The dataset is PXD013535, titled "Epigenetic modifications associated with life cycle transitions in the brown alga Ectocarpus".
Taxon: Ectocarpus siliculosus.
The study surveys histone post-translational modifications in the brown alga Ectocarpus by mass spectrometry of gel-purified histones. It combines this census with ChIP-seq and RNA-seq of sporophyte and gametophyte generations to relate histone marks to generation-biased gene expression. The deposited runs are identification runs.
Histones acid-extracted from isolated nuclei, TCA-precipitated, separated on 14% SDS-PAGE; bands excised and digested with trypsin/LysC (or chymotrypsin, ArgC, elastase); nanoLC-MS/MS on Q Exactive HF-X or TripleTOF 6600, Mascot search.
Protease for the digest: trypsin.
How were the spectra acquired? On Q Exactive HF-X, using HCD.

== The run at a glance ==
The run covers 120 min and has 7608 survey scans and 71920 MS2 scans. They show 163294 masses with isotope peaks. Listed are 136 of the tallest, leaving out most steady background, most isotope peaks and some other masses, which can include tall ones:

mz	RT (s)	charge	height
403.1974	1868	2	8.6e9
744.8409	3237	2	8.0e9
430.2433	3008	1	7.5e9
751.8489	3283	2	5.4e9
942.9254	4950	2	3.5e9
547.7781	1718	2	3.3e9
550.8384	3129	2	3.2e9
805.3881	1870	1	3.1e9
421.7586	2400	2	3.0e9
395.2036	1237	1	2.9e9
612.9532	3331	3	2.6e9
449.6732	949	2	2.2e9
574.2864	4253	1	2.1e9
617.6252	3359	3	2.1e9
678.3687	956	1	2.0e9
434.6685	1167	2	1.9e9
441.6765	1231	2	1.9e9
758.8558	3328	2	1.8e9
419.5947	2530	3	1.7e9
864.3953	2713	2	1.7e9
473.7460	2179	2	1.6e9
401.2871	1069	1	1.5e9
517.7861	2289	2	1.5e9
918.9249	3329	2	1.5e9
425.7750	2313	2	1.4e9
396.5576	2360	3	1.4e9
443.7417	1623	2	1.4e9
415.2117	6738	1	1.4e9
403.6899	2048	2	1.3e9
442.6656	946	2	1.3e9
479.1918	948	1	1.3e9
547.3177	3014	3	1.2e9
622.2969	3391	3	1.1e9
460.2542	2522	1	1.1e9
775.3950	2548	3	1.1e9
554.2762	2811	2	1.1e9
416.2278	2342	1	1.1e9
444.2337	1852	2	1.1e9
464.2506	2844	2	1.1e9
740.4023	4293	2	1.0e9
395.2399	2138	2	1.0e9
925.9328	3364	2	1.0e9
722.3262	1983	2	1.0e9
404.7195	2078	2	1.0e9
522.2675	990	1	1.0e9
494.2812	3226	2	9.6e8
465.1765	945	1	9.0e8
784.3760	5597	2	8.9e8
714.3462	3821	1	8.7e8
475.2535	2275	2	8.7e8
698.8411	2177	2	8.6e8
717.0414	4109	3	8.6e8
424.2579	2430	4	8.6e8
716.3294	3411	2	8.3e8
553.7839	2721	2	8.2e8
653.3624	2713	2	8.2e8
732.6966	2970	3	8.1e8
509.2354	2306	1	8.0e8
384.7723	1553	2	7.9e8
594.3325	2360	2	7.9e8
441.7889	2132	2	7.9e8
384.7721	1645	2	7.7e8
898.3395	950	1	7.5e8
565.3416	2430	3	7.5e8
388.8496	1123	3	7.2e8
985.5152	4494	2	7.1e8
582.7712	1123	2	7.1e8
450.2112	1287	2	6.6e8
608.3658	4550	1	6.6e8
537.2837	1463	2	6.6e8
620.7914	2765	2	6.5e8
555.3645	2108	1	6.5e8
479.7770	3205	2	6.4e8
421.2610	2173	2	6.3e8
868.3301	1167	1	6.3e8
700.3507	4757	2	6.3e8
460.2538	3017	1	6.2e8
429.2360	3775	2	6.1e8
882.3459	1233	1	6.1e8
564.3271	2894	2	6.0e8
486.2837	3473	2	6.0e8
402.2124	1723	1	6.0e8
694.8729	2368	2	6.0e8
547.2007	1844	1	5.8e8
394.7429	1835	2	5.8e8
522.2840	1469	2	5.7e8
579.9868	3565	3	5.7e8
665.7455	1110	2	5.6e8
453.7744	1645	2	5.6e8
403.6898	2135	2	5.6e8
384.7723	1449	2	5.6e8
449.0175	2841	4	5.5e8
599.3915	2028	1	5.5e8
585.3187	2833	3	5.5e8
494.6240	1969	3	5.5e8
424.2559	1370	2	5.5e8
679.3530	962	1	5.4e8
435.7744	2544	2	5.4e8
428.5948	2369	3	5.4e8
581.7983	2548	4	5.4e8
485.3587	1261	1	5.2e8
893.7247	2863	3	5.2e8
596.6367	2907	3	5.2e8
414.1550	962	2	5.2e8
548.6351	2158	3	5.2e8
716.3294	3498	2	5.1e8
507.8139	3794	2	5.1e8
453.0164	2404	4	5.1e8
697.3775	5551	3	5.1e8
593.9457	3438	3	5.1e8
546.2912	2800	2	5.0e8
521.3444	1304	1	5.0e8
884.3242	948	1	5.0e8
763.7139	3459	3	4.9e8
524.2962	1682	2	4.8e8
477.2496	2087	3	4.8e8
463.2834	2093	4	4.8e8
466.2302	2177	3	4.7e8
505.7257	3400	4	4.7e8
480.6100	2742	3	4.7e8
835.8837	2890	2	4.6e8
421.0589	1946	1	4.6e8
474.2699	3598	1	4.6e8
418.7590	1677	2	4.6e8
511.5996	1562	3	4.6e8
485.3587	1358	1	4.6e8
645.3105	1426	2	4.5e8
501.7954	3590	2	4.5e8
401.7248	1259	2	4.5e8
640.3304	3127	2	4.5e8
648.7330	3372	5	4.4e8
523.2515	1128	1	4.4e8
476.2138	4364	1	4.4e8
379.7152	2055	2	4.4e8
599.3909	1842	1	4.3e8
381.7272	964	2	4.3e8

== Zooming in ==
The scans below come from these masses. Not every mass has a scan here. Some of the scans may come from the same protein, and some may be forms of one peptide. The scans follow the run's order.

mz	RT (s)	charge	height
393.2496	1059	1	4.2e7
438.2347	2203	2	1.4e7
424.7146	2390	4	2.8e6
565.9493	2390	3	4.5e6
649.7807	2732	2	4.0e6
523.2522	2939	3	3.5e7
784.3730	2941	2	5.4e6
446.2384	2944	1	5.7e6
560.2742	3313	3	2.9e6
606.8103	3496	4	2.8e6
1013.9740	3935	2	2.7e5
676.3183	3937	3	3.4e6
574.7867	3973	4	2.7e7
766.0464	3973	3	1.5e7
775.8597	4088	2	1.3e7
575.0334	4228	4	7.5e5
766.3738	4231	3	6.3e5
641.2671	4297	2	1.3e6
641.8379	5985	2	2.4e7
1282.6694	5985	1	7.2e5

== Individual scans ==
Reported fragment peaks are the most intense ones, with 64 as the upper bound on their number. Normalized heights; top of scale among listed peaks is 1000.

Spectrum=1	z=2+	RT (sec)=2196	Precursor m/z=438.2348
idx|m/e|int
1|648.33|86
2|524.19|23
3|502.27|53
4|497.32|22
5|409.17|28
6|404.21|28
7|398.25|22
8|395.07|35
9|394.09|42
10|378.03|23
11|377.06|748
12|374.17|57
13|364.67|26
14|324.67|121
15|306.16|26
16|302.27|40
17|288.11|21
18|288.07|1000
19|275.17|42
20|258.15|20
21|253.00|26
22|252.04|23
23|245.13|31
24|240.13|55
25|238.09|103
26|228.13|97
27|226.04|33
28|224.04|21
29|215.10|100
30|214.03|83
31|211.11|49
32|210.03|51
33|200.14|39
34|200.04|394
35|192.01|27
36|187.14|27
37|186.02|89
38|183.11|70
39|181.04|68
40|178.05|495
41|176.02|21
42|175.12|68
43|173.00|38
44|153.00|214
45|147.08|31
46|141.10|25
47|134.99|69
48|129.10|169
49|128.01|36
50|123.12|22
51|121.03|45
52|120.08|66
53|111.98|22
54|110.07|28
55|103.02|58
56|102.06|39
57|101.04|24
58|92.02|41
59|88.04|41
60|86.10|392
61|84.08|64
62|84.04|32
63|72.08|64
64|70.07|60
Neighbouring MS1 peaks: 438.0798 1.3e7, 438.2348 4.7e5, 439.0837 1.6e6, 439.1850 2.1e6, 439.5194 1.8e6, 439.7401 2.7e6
Fragment annotation: nothing assigned
Match: none found

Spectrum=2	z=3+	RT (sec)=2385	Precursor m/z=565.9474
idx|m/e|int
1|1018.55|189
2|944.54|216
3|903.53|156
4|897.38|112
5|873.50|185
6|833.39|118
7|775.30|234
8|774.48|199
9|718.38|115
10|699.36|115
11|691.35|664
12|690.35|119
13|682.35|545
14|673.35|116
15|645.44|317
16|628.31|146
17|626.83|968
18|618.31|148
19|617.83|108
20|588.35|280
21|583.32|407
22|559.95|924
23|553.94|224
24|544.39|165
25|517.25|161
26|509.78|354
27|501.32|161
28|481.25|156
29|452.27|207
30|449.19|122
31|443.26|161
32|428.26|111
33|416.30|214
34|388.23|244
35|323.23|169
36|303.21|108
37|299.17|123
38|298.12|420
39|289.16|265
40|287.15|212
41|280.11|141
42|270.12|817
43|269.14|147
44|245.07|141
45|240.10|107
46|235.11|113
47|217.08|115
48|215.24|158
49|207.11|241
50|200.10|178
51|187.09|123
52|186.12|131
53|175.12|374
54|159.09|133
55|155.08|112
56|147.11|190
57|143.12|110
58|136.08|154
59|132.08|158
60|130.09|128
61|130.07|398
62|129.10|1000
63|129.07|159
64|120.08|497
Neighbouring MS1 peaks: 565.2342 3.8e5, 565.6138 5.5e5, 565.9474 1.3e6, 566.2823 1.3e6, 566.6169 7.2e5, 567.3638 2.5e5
Fragment annotation: 129.10 y1-H2O | 626.83 y10 2+ | 559.95 p-H2O 3+ | 691.35 y11 2+ | 682.35 y11-H2O 2+ | 120.08 immonium F | 298.12 b2-NH3 | 583.32 y9 2+ | 509.78 y8 2+ | 645.44 y5 | 207.11 int SF-CO | 775.30 b6-H2O | 416.30 y3 | 287.15 a2 | 452.27 y7 2+ | 774.48 y6 | 147.11 y1 | 1018.55 y8 | 323.23 y5 2+ | 544.39 y4 | 443.26 y7-H2O 2+ | 903.53 y7 | 159.09 immonium W | 130.09 y1-NH3 | 217.08 int ES | 235.11 int SF | 617.83 y10-H2O 2+ | 303.21 y2
Match: QWESFDEETKLRK
Assignment confidence: confident, 99%
Alternatives: none in contention

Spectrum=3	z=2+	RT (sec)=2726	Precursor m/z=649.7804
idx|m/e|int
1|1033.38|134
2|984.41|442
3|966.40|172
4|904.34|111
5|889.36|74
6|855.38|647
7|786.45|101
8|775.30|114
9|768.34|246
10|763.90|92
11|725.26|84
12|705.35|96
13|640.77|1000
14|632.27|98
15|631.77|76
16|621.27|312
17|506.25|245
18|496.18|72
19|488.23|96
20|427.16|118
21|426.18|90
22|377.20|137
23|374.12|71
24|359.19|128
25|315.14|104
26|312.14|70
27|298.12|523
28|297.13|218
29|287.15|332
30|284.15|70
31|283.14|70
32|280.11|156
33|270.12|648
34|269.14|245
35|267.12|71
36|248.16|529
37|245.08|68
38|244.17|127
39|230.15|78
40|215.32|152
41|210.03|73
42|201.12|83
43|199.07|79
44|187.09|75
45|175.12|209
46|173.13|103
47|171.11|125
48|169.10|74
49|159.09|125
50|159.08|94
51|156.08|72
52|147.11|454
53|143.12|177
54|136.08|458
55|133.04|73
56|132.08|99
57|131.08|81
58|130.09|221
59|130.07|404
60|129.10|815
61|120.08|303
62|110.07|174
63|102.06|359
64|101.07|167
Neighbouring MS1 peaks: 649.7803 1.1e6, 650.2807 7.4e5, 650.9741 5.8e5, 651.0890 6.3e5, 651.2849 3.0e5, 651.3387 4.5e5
Against scan 2, this peptide measures about 397.27 Da lighter. The peaks in common include scan 2's y1. Shifted by that mass: scan 2's y5 to 248.16 (y2 here), y6 to 377.20 (y3 here), y7 to 506.25 (y4 here), y8 to 621.27 (y5 here).
Fragment annotation: 640.77 p-H2O 2+ | 129.10 y1-H2O | 855.38 y7 | 248.16 y2 | 298.12 b2-NH3 | 147.11 y1 | 984.41 y8 | 102.06 immonium E | 287.15 a2 | 621.27 y5 | 120.08 immonium F | 768.34 y6 | 506.25 y4 | 130.09 y1-NH3 | 297.13 b2-H2O | 966.40 y8-H2O | 101.07 a1 | 377.20 y3 | 1033.38 b8-H2O | 359.19 y3-H2O | 159.09 immonium W | 427.16 b3-NH3 | 775.30 b6-H2O | 315.14 b2 | 488.23 y4-H2O | 426.18 b3-H2O | 230.15 y2-H2O | 374.12 int DEE | 245.08 int DE
Match: QWESFDEETK
Assignment confidence: confident, 99%
Alternatives: none in contention

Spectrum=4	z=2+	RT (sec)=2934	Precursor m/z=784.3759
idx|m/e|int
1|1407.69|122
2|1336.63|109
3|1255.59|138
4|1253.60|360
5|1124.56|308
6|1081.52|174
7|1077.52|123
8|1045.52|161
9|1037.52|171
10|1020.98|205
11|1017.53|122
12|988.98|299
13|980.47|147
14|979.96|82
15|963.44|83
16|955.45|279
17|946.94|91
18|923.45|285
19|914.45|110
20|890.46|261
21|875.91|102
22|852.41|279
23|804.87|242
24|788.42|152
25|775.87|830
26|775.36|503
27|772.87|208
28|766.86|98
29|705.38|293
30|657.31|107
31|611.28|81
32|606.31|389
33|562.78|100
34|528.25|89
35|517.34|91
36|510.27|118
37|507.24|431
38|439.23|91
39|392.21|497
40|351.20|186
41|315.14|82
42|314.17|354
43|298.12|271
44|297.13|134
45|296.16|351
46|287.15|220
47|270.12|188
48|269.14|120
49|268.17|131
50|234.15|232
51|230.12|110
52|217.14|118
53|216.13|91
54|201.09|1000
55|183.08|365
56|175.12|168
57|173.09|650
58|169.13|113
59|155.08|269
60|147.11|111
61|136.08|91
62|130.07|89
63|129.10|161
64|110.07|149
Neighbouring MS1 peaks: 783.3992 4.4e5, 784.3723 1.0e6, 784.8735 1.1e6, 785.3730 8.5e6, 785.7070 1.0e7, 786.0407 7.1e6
Against scan 3, this peptide measures about 269.19 Da heavier. The peaks in common include scan 3's b2. Shifted by that mass: scan 3's y2 to 517.34 (y4 here), y5 to 890.46 (y7 here), y6 to 1037.52 (y8 here), y7 to 1124.56 (y9 here), y8 to 1253.60 (y10 here).
Fragment annotation: 775.87 p-NH3 2+ | 775.36 p-H2O 2+ | 1253.60 y10 | 1124.56 y9 | 298.12 b2-NH3 | 890.46 y7 | 287.15 a2 | 1037.52 y8 | 175.12 y1 | 297.13 b2-H2O | 562.78 y9 2+ | 517.34 y4 | 315.14 b2
Match: QWESFDEETKLR
Assignment confidence: confident, 99%
Alternatives: none in contention
Further peaks fit a co-eluting peptide: EALMTTVHAM[Oxidation]TATQM[Oxidation]VVDGTSK/3 at m/z 785.37, with 147.11 y1 | 201.09 b2 | 234.15 y2 | 314.17 b3 | 392.21 y4 | 507.24 y5 | 606.31 y6 | 705.38 y7 | 852.41 y8 | 980.47 y9 | 1081.52 y10

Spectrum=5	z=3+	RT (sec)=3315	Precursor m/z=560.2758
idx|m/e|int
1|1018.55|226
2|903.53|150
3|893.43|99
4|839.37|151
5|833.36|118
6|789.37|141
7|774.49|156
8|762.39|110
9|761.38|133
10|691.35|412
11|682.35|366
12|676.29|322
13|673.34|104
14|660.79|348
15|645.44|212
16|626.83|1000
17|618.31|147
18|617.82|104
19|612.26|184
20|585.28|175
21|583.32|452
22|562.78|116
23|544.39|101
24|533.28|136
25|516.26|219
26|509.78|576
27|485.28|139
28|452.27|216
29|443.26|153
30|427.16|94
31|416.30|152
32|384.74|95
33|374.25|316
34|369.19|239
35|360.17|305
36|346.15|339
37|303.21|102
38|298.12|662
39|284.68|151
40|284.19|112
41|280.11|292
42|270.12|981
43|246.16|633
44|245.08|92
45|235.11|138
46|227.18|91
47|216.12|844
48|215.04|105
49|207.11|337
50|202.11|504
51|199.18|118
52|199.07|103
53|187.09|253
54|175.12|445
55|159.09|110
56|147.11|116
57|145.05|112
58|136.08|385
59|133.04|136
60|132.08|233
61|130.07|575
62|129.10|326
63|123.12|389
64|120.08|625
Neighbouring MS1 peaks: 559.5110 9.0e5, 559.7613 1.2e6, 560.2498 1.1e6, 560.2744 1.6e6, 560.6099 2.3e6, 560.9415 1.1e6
Compared with scan 2, the neutral mass is about 17.01 Da lighter. The peaks in common include that scan's y6, y7, y7 2+, y8, y8 2+, y9 2+, y10 2+ and y11 2+.
Fragment annotation: 626.83 y10 2+ | 270.12 a2 | 298.12 b2 | 120.08 immonium F | 509.78 y8 2+ | 583.32 y9 2+ | 691.35 y11 2+ | 682.35 y11-H2O 2+ | 207.11 int SF-CO | 129.10 y1-H2O | 280.11 b2-H2O | 1018.55 y8 | 452.27 y7 2+ | 645.44 y5 | 774.49 y6 | 443.26 y7-H2O 2+ | 416.30 y3 | 903.53 y7 | 235.11 int SF | 147.11 y1 | 159.09 immonium W | 617.82 y10-H2O 2+ | 303.21 y2 | 544.39 y4 | 427.16 b3 | 245.08 int DE
Match: [Gln->pyro-Glu]-QWESFDEETKLRK
Assignment confidence: confident, 99%
Alternatives: none in contention

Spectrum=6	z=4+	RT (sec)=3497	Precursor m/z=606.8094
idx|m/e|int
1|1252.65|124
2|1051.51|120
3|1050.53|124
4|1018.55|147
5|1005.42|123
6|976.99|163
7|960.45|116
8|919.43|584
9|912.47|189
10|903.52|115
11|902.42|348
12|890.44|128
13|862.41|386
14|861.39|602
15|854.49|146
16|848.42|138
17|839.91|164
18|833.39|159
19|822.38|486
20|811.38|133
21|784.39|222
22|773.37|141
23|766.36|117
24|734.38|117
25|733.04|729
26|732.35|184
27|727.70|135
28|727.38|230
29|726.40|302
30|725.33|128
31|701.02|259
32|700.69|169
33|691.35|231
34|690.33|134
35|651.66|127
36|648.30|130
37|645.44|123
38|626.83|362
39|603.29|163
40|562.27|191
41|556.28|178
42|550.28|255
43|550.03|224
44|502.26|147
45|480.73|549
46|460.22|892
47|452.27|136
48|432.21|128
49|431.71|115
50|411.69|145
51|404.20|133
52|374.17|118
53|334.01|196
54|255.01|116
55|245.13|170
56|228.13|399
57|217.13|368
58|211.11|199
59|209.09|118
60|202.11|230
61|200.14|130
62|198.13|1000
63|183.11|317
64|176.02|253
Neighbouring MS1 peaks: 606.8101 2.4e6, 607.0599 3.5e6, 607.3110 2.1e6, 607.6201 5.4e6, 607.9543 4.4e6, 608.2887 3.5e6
Relative to scan 2, the neutral mass is about 728.39 Da heavier. The peaks in common include that scan's y5, y7 2+, y8, y10 2+ and y11 2+.
Fragment annotation: 733.04 y17 3+ | 228.13 b2 | 626.83 y10 2+ | 550.28 y17 4+ isotope | 691.35 y11 2+ | 550.03 y17 4+ | 784.39 y12 2+ | 211.11 b2-NH3 | 912.47 y14 2+ | 700.69 y16 3+ | 839.91 y13-NH3 2+ | 976.99 y15 2+ | 1018.55 y8 | 848.42 y13 2+ | 452.27 y7 2+ | 200.14 a2 | 651.66 y15 3+ | 1252.65 y10 | 1050.53 y16 2+ | 645.44 y5 | 374.17 int PFE
Match: INPFEKQWESFDEETKLRK
Assignment confidence: confident, 99%
Alternatives: none in contention

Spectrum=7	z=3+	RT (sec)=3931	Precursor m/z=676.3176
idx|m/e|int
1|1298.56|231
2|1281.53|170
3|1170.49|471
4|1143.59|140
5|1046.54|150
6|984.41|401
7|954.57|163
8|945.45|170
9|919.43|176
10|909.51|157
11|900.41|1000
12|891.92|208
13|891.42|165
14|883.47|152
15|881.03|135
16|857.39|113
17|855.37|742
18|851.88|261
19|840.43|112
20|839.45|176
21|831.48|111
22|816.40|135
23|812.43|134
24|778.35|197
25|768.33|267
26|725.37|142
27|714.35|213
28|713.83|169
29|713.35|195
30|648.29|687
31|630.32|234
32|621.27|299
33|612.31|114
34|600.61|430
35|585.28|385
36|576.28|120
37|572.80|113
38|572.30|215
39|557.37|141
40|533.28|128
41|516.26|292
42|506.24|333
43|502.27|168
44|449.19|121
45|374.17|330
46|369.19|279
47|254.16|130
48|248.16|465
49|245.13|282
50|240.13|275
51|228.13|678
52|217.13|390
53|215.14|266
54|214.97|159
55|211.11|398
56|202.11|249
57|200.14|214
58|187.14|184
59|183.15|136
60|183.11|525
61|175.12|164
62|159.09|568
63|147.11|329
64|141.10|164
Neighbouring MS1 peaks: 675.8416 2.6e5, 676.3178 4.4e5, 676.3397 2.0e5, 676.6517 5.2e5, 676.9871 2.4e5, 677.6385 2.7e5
Relative to scan 6, this peptide measures about 397.28 Da lighter. Shared peaks include that scan's b2. Shifted by that mass, divided by the ion's charge: that scan's y5 to 248.16 (y2 here), y8 to 621.27 (y5 here), y10 to 855.37 (y7 here), y14 2+ to 713.83 (y11 2+ here), y15 2+ to 778.35 (y12 2+ here).
Fragment annotation: 900.41 y14 2+ | 855.37 y7 | 228.13 b2 | 159.09 immonium W | 1170.49 y9 | 248.16 y2 | 600.61 y14 3+ | 984.41 y8 | 211.11 b2-NH3 | 217.13 int PF-CO | 506.24 y4 | 374.17 int PFE | 147.11 y1 | 621.27 y5 | 245.13 int PF | 768.33 y6 | 851.88 y13 2+ | 630.32 int PFEKQ | 1298.56 y10 | 200.14 a2 | 778.35 y12 2+ | 1281.53 y10-NH3 | 713.83 y11 2+ | 502.27 int PFEK | 816.40 int PFEKQW
Match: INPFEKQWESFDEETK
Assignment confidence: confident, 99%
Alternatives: none in contention

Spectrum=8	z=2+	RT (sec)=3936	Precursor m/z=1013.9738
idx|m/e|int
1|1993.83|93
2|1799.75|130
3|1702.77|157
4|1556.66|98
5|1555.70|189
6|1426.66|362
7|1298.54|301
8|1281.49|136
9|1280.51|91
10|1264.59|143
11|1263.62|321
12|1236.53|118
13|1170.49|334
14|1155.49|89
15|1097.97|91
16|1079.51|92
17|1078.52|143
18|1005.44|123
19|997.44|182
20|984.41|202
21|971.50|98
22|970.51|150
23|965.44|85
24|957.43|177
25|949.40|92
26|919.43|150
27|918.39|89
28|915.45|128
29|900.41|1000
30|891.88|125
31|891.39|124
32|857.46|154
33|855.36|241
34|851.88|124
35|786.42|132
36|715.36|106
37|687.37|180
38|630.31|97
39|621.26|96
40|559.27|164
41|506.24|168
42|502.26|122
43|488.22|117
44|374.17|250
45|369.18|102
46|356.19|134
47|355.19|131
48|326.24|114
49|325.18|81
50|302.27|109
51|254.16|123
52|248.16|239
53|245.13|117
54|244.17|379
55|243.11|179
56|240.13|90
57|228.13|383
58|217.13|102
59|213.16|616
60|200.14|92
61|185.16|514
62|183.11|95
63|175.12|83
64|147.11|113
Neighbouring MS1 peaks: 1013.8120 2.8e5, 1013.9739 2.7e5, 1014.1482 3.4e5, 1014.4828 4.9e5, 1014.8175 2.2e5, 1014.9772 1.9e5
The same neutral mass as scan 7, in a different charge state and at about the same time. Recurring here: scan 7's y4, y5, y7, y8, y9, y10, y13 2+ and y14 2+.
Fragment annotation: 900.41 y14 2+ | 228.13 b2 | 1426.66 y11 | 1170.49 y9 | 1298.54 y10 | 374.17 int PFE | 855.36 y7 | 248.16 y2 | 984.41 y8 | 1555.70 y12 | 957.43 y15 2+ | 506.24 y4 | 1702.77 y13 | 857.46 b7 | 891.39 y14-H2O 2+ | 851.88 y13 2+ | 1005.44 p-NH3 2+ | 245.13 int PF | 147.11 y1 | 217.13 int PF-CO | 630.31 b10 2+ | 621.26 y5 | 200.14 a2 | 325.18 b3
Match: INPFEKQWESFDEETK
Assignment confidence: confident, 99%
Alternatives: none in contention

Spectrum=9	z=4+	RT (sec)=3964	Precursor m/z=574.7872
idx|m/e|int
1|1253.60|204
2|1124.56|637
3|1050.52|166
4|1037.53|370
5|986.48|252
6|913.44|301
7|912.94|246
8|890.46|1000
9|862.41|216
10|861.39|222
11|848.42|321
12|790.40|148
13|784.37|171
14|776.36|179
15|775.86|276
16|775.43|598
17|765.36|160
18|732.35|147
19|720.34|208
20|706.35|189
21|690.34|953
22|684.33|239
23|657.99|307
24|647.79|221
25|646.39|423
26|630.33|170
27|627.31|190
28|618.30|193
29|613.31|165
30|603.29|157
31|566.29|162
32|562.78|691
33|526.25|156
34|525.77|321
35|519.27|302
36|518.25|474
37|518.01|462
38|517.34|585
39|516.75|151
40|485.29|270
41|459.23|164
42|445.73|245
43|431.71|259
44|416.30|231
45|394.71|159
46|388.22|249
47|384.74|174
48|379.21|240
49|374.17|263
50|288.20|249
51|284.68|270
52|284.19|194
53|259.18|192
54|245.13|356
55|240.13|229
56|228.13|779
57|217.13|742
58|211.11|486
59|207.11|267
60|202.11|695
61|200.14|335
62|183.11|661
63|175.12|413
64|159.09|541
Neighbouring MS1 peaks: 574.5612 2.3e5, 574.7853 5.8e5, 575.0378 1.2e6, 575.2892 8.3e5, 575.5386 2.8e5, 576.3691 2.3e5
Against scan 6, this peptide measures about 128.09 Da lighter. Shared peaks include scan 6's b2. Shifted by that mass, divided by the ion's charge: scan 6's y5 to 517.34 (y4 here), y7 2+ to 388.22 (y6 2+ here), y8 to 890.46 (y7 here), y10 to 1124.56 (y9 here), y10 2+ to 562.78 (y9 2+ here).
Fragment annotation: 890.46 y7 | 690.34 y16 3+ | 228.13 b2 | 217.13 int PF-CO | 562.78 y9 2+ | 1124.56 y9 | 775.43 y6 | 517.34 y4 | 159.09 immonium W | 211.11 b2-NH3 | 518.01 y16 4+ | 646.39 y5 | 175.12 y1 | 1037.53 y8 | 245.13 int PF | 200.14 a2 | 848.42 y13 2+ | 657.99 y15 3+ | 519.27 y8 2+ | 913.44 y14 2+ isotope | 775.86 y12-NH3 2+ | 374.17 int PFE | 986.48 y15 2+ | 288.20 y2 | 388.22 y6 2+ | 912.94 y14 2+ | 445.73 y7 2+ | 379.21 y6-H2O 2+ | 416.30 y3 | 720.34 y11 2+ | 1253.60 y10 | 618.30 y10-H2O 2+ | 259.18 y4 2+ | 627.31 y10 2+ | 784.37 y12 2+
Match: INPFEKQWESFDEETKLR
Assignment confidence: confident, 99%
Alternatives: none in contention

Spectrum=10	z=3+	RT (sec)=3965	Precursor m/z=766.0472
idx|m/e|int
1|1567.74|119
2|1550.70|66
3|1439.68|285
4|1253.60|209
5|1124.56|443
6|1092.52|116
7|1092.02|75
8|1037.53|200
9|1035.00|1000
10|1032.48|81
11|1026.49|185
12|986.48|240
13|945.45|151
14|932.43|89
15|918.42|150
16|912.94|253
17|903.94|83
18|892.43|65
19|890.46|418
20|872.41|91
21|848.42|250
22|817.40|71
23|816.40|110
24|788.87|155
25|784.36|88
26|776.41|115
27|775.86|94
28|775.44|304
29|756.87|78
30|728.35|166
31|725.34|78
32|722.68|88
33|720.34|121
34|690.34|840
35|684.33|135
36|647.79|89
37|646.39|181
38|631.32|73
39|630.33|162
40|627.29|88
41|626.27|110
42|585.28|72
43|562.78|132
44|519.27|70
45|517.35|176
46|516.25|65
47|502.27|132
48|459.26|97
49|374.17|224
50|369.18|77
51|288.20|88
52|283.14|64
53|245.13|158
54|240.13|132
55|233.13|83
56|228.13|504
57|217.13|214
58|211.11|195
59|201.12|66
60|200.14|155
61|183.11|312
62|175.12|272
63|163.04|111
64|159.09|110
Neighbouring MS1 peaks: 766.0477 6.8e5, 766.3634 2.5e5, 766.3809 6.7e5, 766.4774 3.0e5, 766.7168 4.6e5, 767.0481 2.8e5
Same neutral mass as scan 9, at another charge and at about the same time. The peaks in common include that scan's y9, y9 2+, y10, y11 2+, y13 2+, y14 2+, y15 2+ and y16 3+.
Fragment annotation: 1035.00 y16 2+ | 690.34 y16 3+ | 228.13 b2 | 1124.56 y9 | 890.46 y7 | 775.44 y6 | 1439.68 y11 | 175.12 y1 | 912.94 y14 2+ | 848.42 y13 2+ | 986.48 y15 2+ | 374.17 int PFE | 217.13 int PF-CO | 1253.60 y10 | 1037.53 y8 | 211.11 b2-NH3 | 646.39 y5 | 517.35 y4 | 728.35 y17 3+ | 630.33 int PFEKQ | 245.13 int PF | 200.14 a2 | 502.27 int PFEK | 562.78 y9 2+ | 720.34 y11 2+ | 1567.74 y12 | 1092.52 y17 2+ isotope | 159.09 immonium W | 816.40 int PFEKQW | 775.86 y12-NH3 2+ | 288.20 y2 | 903.94 y14-H2O 2+ | 1092.02 y17 2+ | 519.27 y8 2+
Match: INPFEKQWESFDEETKLR
Assignment confidence: confident, 99%
Alternatives: none in contention

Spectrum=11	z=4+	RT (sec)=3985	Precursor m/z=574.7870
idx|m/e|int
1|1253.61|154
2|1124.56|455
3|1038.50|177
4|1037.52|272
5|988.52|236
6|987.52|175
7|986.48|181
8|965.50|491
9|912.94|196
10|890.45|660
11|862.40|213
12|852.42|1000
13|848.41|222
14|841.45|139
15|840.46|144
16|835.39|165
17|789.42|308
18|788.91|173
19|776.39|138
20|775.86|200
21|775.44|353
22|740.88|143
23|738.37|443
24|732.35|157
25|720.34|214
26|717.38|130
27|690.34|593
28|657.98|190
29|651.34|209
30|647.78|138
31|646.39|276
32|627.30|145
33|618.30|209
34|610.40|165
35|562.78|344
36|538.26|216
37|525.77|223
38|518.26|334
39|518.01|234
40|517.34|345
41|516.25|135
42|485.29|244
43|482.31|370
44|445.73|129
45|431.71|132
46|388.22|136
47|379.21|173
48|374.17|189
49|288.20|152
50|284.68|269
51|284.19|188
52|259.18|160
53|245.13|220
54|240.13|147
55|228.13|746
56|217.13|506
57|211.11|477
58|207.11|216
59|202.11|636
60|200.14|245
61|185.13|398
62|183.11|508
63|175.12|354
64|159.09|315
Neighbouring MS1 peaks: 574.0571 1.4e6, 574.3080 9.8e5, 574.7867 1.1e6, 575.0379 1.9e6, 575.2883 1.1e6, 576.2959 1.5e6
The same precursor as scan 9 and at about the same time. Shared peaks include scan 9's y10 2+, y11 2+, y13 2+, y14 2+, y15 2+, y15 3+, y16 3+ and y16 4+.
Fragment annotation: 228.13 b2 | 890.45 y7 | 690.34 y16 3+ | 217.13 int PF-CO | 211.11 b2-NH3 | 1124.56 y9 | 175.12 y1 | 775.44 y6 | 517.34 y4 | 562.78 y9 2+ | 518.26 y16 4+ isotope | 159.09 immonium W | 646.39 y5 | 1037.52 y8 | 200.14 a2 | 518.01 y16 4+ | 848.41 y13 2+ | 245.13 int PF | 720.34 y11 2+ | 618.30 y10-H2O 2+ | 775.86 y12-NH3 2+ | 912.94 y14 2+ | 657.98 y15 3+ | 374.17 int PFE | 986.48 y15 2+ | 379.21 y6-H2O 2+ | 259.18 y4 2+ | 1253.61 y10 | 288.20 y2 | 627.30 y10 2+ | 388.22 y6 2+ | 445.73 y7 2+
Match: INPFEKQWESFDEETKLR
Assignment confidence: confident, 99%
Alternatives: none in contention
Further peaks fit a co-eluting peptide: ALINSLDFTR/2 at m/z 575.32, with 185.13 b2 | 538.26 y4 | 651.34 y5 | 738.37 y6 | 852.42 y7 | 965.50 y8

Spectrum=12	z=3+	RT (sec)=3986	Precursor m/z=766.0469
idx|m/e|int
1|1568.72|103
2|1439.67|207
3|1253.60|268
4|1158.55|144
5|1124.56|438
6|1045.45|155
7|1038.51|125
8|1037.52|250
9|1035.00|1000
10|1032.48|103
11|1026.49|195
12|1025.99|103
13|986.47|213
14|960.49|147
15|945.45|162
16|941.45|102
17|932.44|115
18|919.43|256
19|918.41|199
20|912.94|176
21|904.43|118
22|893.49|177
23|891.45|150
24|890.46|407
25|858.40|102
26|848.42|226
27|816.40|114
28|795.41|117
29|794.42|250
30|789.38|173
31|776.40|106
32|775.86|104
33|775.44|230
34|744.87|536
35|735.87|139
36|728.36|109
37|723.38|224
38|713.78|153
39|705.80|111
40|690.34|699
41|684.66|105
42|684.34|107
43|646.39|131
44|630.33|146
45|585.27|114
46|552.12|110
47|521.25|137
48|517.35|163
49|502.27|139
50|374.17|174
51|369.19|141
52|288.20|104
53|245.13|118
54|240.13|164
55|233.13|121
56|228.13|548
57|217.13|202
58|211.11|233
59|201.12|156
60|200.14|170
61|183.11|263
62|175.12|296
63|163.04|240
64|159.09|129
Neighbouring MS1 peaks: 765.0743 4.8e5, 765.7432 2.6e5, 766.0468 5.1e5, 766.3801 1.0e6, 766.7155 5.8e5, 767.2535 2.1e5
Same neutral mass as scan 11, in a different charge state and at about the same time. Recurring here: that scan's y7, y8, y9, y10, y13 2+, y14 2+, y15 2+ and y16 3+.
Fragment annotation: 1035.00 y16 2+ | 690.34 y16 3+ | 228.13 b2 | 1124.56 y9 | 890.46 y7 | 175.12 y1 | 1253.60 y10 | 1037.52 y8 | 211.11 b2-NH3 | 775.44 y6 | 848.42 y13 2+ | 986.47 y15 2+ | 1439.67 y11 | 217.13 int PF-CO | 1026.49 b8-NH3 | 912.94 y14 2+ | 374.17 int PFE | 200.14 a2 | 517.35 y4 | 502.27 int PFEK | 646.39 y5 | 159.09 immonium W | 245.13 int PF | 904.43 y14-NH3 2+ | 816.40 int PFEKQW | 288.20 y2 | 775.86 y12-NH3 2+ | 1025.99 y16-H2O 2+
Match: INPFEKQWESFDEETKLR
Assignment confidence: confident, 99%
Alternatives: none in contention

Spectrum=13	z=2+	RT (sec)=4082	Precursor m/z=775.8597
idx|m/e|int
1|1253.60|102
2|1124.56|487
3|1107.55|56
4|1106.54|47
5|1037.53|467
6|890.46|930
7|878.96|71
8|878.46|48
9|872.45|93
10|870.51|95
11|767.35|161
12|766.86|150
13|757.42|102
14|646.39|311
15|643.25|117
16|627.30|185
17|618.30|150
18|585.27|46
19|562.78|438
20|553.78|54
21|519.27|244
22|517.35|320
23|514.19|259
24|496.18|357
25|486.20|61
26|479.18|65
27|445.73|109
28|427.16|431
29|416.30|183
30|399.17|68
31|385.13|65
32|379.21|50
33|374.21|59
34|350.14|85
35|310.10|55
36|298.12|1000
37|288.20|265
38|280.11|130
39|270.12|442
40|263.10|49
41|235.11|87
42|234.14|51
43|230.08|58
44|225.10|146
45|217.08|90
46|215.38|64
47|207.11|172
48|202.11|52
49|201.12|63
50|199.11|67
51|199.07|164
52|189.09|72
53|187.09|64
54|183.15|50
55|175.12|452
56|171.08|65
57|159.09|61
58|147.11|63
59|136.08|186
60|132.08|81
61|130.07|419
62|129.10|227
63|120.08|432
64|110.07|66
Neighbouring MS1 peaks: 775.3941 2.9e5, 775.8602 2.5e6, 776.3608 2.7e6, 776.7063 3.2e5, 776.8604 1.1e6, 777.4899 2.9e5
Relative to scan 4, this peptide measures about 17.03 Da lighter. Shared peaks include scan 4's y1, y4, y7, y8, y9, y9 2+ and y10. Moved by the same mass: that scan's b2 to 298.12.
Fragment annotation: 298.12 b2 | 890.46 y7 | 1124.56 y9 | 1037.53 y8 | 175.12 y1 | 270.12 a2 | 562.78 y9 2+ | 120.08 immonium F | 427.16 b3 | 496.18 b4-H2O | 517.35 y4 | 646.39 y5 | 288.20 y2 | 514.19 b4 | 519.27 y8 2+ | 627.30 y10 2+ | 416.30 y3 | 207.11 int SF-CO | 199.07 int ES-H2O | 767.35 p-NH3 2+ | 766.86 p-H2O 2+ | 618.30 y10-H2O 2+ | 280.11 b2-H2O | 643.25 b5-H2O | 445.73 y7 2+ | 757.42 y6-H2O | 1253.60 y10 | 872.45 y7-H2O | 217.08 int ES | 235.11 int SF | 350.14 int SFD | 189.09 int ES-CO | 399.17 a3 | 479.18 int ESFD | 159.09 immonium W | 486.20 a4 | 553.78 y9-H2O 2+ | 379.21 y6-H2O 2+ | 263.10 int FD
Match: [Gln->pyro-Glu]-QWESFDEETKLR
Assignment confidence: confident, 99%
Alternatives: none in contention

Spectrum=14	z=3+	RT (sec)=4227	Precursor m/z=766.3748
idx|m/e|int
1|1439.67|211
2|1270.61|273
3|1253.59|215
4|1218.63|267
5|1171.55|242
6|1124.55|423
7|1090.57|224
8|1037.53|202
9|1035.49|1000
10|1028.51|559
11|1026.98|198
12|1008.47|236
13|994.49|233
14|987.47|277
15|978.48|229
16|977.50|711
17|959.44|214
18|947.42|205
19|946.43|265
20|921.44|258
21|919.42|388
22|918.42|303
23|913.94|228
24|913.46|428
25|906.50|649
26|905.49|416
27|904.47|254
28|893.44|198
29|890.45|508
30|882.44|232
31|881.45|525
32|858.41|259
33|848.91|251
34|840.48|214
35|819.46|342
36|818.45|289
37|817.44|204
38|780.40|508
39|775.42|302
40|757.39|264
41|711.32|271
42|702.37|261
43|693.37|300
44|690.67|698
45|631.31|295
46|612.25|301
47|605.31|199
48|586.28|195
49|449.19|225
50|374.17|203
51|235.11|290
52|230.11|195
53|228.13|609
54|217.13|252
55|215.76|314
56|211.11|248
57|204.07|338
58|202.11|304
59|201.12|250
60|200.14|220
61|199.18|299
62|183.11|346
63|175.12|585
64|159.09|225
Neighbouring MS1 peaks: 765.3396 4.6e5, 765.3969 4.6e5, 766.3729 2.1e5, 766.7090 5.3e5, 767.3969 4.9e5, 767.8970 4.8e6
Relative to scan 10, the neutral mass is about 0.98 Da heavier. Recurring here: scan 10's b2, y1, y6, y7, y8, y9, y10 and y11. Shifted by that mass, divided by the ion's charge: scan 10's y13 2+ to 848.91, y16 2+ to 1035.49.
Fragment annotation: 1035.49 y16 2+ | 228.13 b2 | 175.12 y1 | 890.45 y7 | 1124.55 y9 | 775.42 y6 | 631.31 int PFEKQ[Deamidated] | 848.91 y13 2+ | 211.11 b2-NH3 | 159.09 immonium W | 200.14 a2 | 1253.59 y10 | 1439.67 y11 | 374.17 int PFE | 1037.53 y8 | 1026.98 y16-NH3 2+
Match: INPFEKQ[Deamidated]WESFDEETKLR
Assignment confidence: confident, 98%
Alternatives: none in contention

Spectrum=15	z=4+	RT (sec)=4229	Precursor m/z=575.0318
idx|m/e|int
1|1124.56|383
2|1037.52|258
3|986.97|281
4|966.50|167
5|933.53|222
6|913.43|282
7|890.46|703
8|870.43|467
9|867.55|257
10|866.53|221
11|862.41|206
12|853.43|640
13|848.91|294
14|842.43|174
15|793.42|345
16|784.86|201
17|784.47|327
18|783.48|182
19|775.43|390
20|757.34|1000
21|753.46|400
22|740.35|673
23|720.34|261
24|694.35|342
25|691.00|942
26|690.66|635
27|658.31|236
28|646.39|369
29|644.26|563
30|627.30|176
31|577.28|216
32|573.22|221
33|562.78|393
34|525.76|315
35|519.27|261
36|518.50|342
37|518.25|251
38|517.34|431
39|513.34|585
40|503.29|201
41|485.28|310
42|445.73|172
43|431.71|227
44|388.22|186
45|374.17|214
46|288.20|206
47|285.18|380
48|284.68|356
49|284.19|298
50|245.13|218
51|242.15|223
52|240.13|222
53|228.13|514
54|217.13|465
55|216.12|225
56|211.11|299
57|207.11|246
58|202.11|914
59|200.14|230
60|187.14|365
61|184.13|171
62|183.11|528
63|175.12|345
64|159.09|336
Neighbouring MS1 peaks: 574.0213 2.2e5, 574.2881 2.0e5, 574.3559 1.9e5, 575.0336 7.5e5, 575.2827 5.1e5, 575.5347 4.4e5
Same neutral mass as scan 14, at another charge and at about the same time. Shared peaks include that scan's b2, y1, y6, y7, y8, y9 and y13 2+.
Fragment annotation: 691.00 y16 3+ isotope | 890.46 y7 | 690.66 y16 3+ | 228.13 b2 | 517.34 y4 | 562.78 y9 2+ | 775.43 y6 | 1124.56 y9 | 646.39 y5 | 175.12 y1 | 518.50 y16 4+ isotope | 159.09 immonium W | 211.11 b2-NH3 | 848.91 y13 2+ | 913.43 y14 2+ | 986.97 y15 2+ | 519.27 y8 2+ | 720.34 y11 2+ | 1037.52 y8 | 518.25 y16 4+ | 658.31 y15 3+ | 200.14 a2 | 374.17 int PFE | 288.20 y2 | 784.86 y12 2+ | 388.22 y6 2+ | 627.30 y10 2+ | 445.73 y7 2+
Match: INPFEKQ[Deamidated]WESFDEETKLR
Assignment confidence: confident, 98%
Alternatives: none in contention

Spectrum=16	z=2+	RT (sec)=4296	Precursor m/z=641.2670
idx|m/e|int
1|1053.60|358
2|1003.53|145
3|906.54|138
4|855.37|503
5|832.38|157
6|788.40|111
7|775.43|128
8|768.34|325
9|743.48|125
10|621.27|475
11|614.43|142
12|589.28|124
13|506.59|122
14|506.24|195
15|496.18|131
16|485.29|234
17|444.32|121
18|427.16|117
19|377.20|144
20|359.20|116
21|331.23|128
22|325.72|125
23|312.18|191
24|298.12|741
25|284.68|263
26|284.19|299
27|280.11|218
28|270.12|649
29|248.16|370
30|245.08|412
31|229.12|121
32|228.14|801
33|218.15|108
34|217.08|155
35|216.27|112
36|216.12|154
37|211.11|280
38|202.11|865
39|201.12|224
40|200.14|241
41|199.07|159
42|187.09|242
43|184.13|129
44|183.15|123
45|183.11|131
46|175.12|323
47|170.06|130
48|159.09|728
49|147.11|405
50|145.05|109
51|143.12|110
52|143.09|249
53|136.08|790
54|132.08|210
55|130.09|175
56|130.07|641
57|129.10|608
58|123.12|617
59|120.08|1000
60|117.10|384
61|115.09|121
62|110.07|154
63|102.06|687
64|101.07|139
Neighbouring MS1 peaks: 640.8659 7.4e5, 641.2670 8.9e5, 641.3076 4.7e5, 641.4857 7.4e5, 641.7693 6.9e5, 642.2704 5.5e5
Relative to scan 3, the neutral mass is about 17.03 Da lighter. Shared peaks include scan 3's y1, y2, y3, y4, y5, y6 and y7. Moved by the same mass: scan 3's b2 to 298.12.
Fragment annotation: 120.08 immonium F | 298.12 b2 | 159.09 immonium W | 102.06 immonium E | 270.12 a2 | 129.10 y1-H2O | 855.37 y7 | 621.27 y5 | 147.11 y1 | 248.16 y2 | 768.34 y6 | 280.11 b2-H2O | 506.24 y4 | 130.09 y1-NH3 | 377.20 y3 | 101.07 immonium Q | 496.18 b4-H2O | 427.16 b3 | 359.20 y3-H2O
Match: [Gln->pyro-Glu]-QWESFDEETK
Assignment confidence: confident, 99%
Alternatives: none in contention
Further peaks fit a co-eluting peptide: VQFYEGIILAK/2 at m/z 640.87, with 218.15 y2 | 228.14 b2 | 331.23 y3 | 444.32 y4 | 614.43 y6 | 1053.60 y9

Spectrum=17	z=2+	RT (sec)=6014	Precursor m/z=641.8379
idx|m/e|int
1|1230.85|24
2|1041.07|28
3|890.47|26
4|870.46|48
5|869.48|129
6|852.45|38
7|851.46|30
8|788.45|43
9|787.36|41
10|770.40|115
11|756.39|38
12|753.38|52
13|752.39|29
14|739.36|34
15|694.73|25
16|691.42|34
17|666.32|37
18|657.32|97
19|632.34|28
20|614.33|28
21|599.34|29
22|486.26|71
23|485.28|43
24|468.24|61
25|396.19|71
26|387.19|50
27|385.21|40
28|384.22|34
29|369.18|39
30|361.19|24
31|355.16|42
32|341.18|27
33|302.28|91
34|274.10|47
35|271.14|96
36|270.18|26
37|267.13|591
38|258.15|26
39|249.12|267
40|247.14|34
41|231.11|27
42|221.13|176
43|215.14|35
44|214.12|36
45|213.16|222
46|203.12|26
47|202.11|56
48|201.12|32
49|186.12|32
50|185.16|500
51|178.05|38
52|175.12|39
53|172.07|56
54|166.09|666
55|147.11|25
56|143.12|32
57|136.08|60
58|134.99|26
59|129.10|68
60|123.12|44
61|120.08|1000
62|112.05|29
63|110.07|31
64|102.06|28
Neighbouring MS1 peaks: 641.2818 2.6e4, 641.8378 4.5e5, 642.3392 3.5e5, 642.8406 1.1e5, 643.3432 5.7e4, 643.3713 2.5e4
Fragment annotation: 120.08 immonium F | 166.09 y1 | 267.13 y2 | 185.16 a2 | 249.12 y2-H2O | 213.16 b2 | 869.48 b9 | 770.40 b8 | 271.14 int GNV | 396.19 y3-H2O | 486.26 b5 | 468.24 b5-H2O | 172.07 int GN | 753.38 b8-NH3 | 387.19 int GDTI | 274.10 int GDT | 385.21 b4 | 852.45 b9-NH3 | 666.32 y6-H2O | 214.12 int NV | 215.14 int TI | 247.14 int VF | 384.22 int IGNV | 186.12 int NV-CO | 851.46 b9-H2O | 599.34 b6 | 752.39 b8-H2O | 270.18 b3 | 361.19 int NVF
Match: IVGDTIGNVFTF
Assignment confidence: confident, 99%
Alternatives: none in contention

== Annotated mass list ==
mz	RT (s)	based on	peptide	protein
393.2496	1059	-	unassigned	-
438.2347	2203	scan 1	unassigned	-
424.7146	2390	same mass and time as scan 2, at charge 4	QWESFDEETKLRK	LHC
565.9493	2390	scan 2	QWESFDEETKLRK	LHC
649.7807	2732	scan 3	QWESFDEETK	LHC
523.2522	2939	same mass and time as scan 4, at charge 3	QWESFDEETKLR	LHC
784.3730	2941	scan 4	QWESFDEETKLR	LHC
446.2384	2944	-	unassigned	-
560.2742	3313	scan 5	[Gln->pyro-Glu]-QWESFDEETKLRK	LHC
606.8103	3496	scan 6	INPFEKQWESFDEETKLRK	LHC
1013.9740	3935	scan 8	INPFEKQWESFDEETK	LHC
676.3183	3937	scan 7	INPFEKQWESFDEETK	LHC
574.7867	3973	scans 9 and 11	INPFEKQWESFDEETKLR	LHC
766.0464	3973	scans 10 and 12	INPFEKQWESFDEETKLR	LHC
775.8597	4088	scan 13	[Gln->pyro-Glu]-QWESFDEETKLR	LHC
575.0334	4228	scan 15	INPFEKQ[Deamidated]WESFDEETKLR	LHC
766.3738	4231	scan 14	INPFEKQ[Deamidated]WESFDEETKLR	LHC
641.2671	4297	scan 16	[Gln->pyro-Glu]-QWESFDEETK	LHC
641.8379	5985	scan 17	IVGDTIGNVFTF	LHC
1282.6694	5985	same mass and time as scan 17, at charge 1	IVGDTIGNVFTF	LHC

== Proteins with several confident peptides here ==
- Scans 2, 3, 4, 5, 6, 7, 8, 9, 10, 11, 12, 13, 14, 15, 16 and 17: 7 peptides of Chlorophyll binding protein (LHC, D7FKU4). These scans cover residues 156-174 and 208-219 of its 219 residues.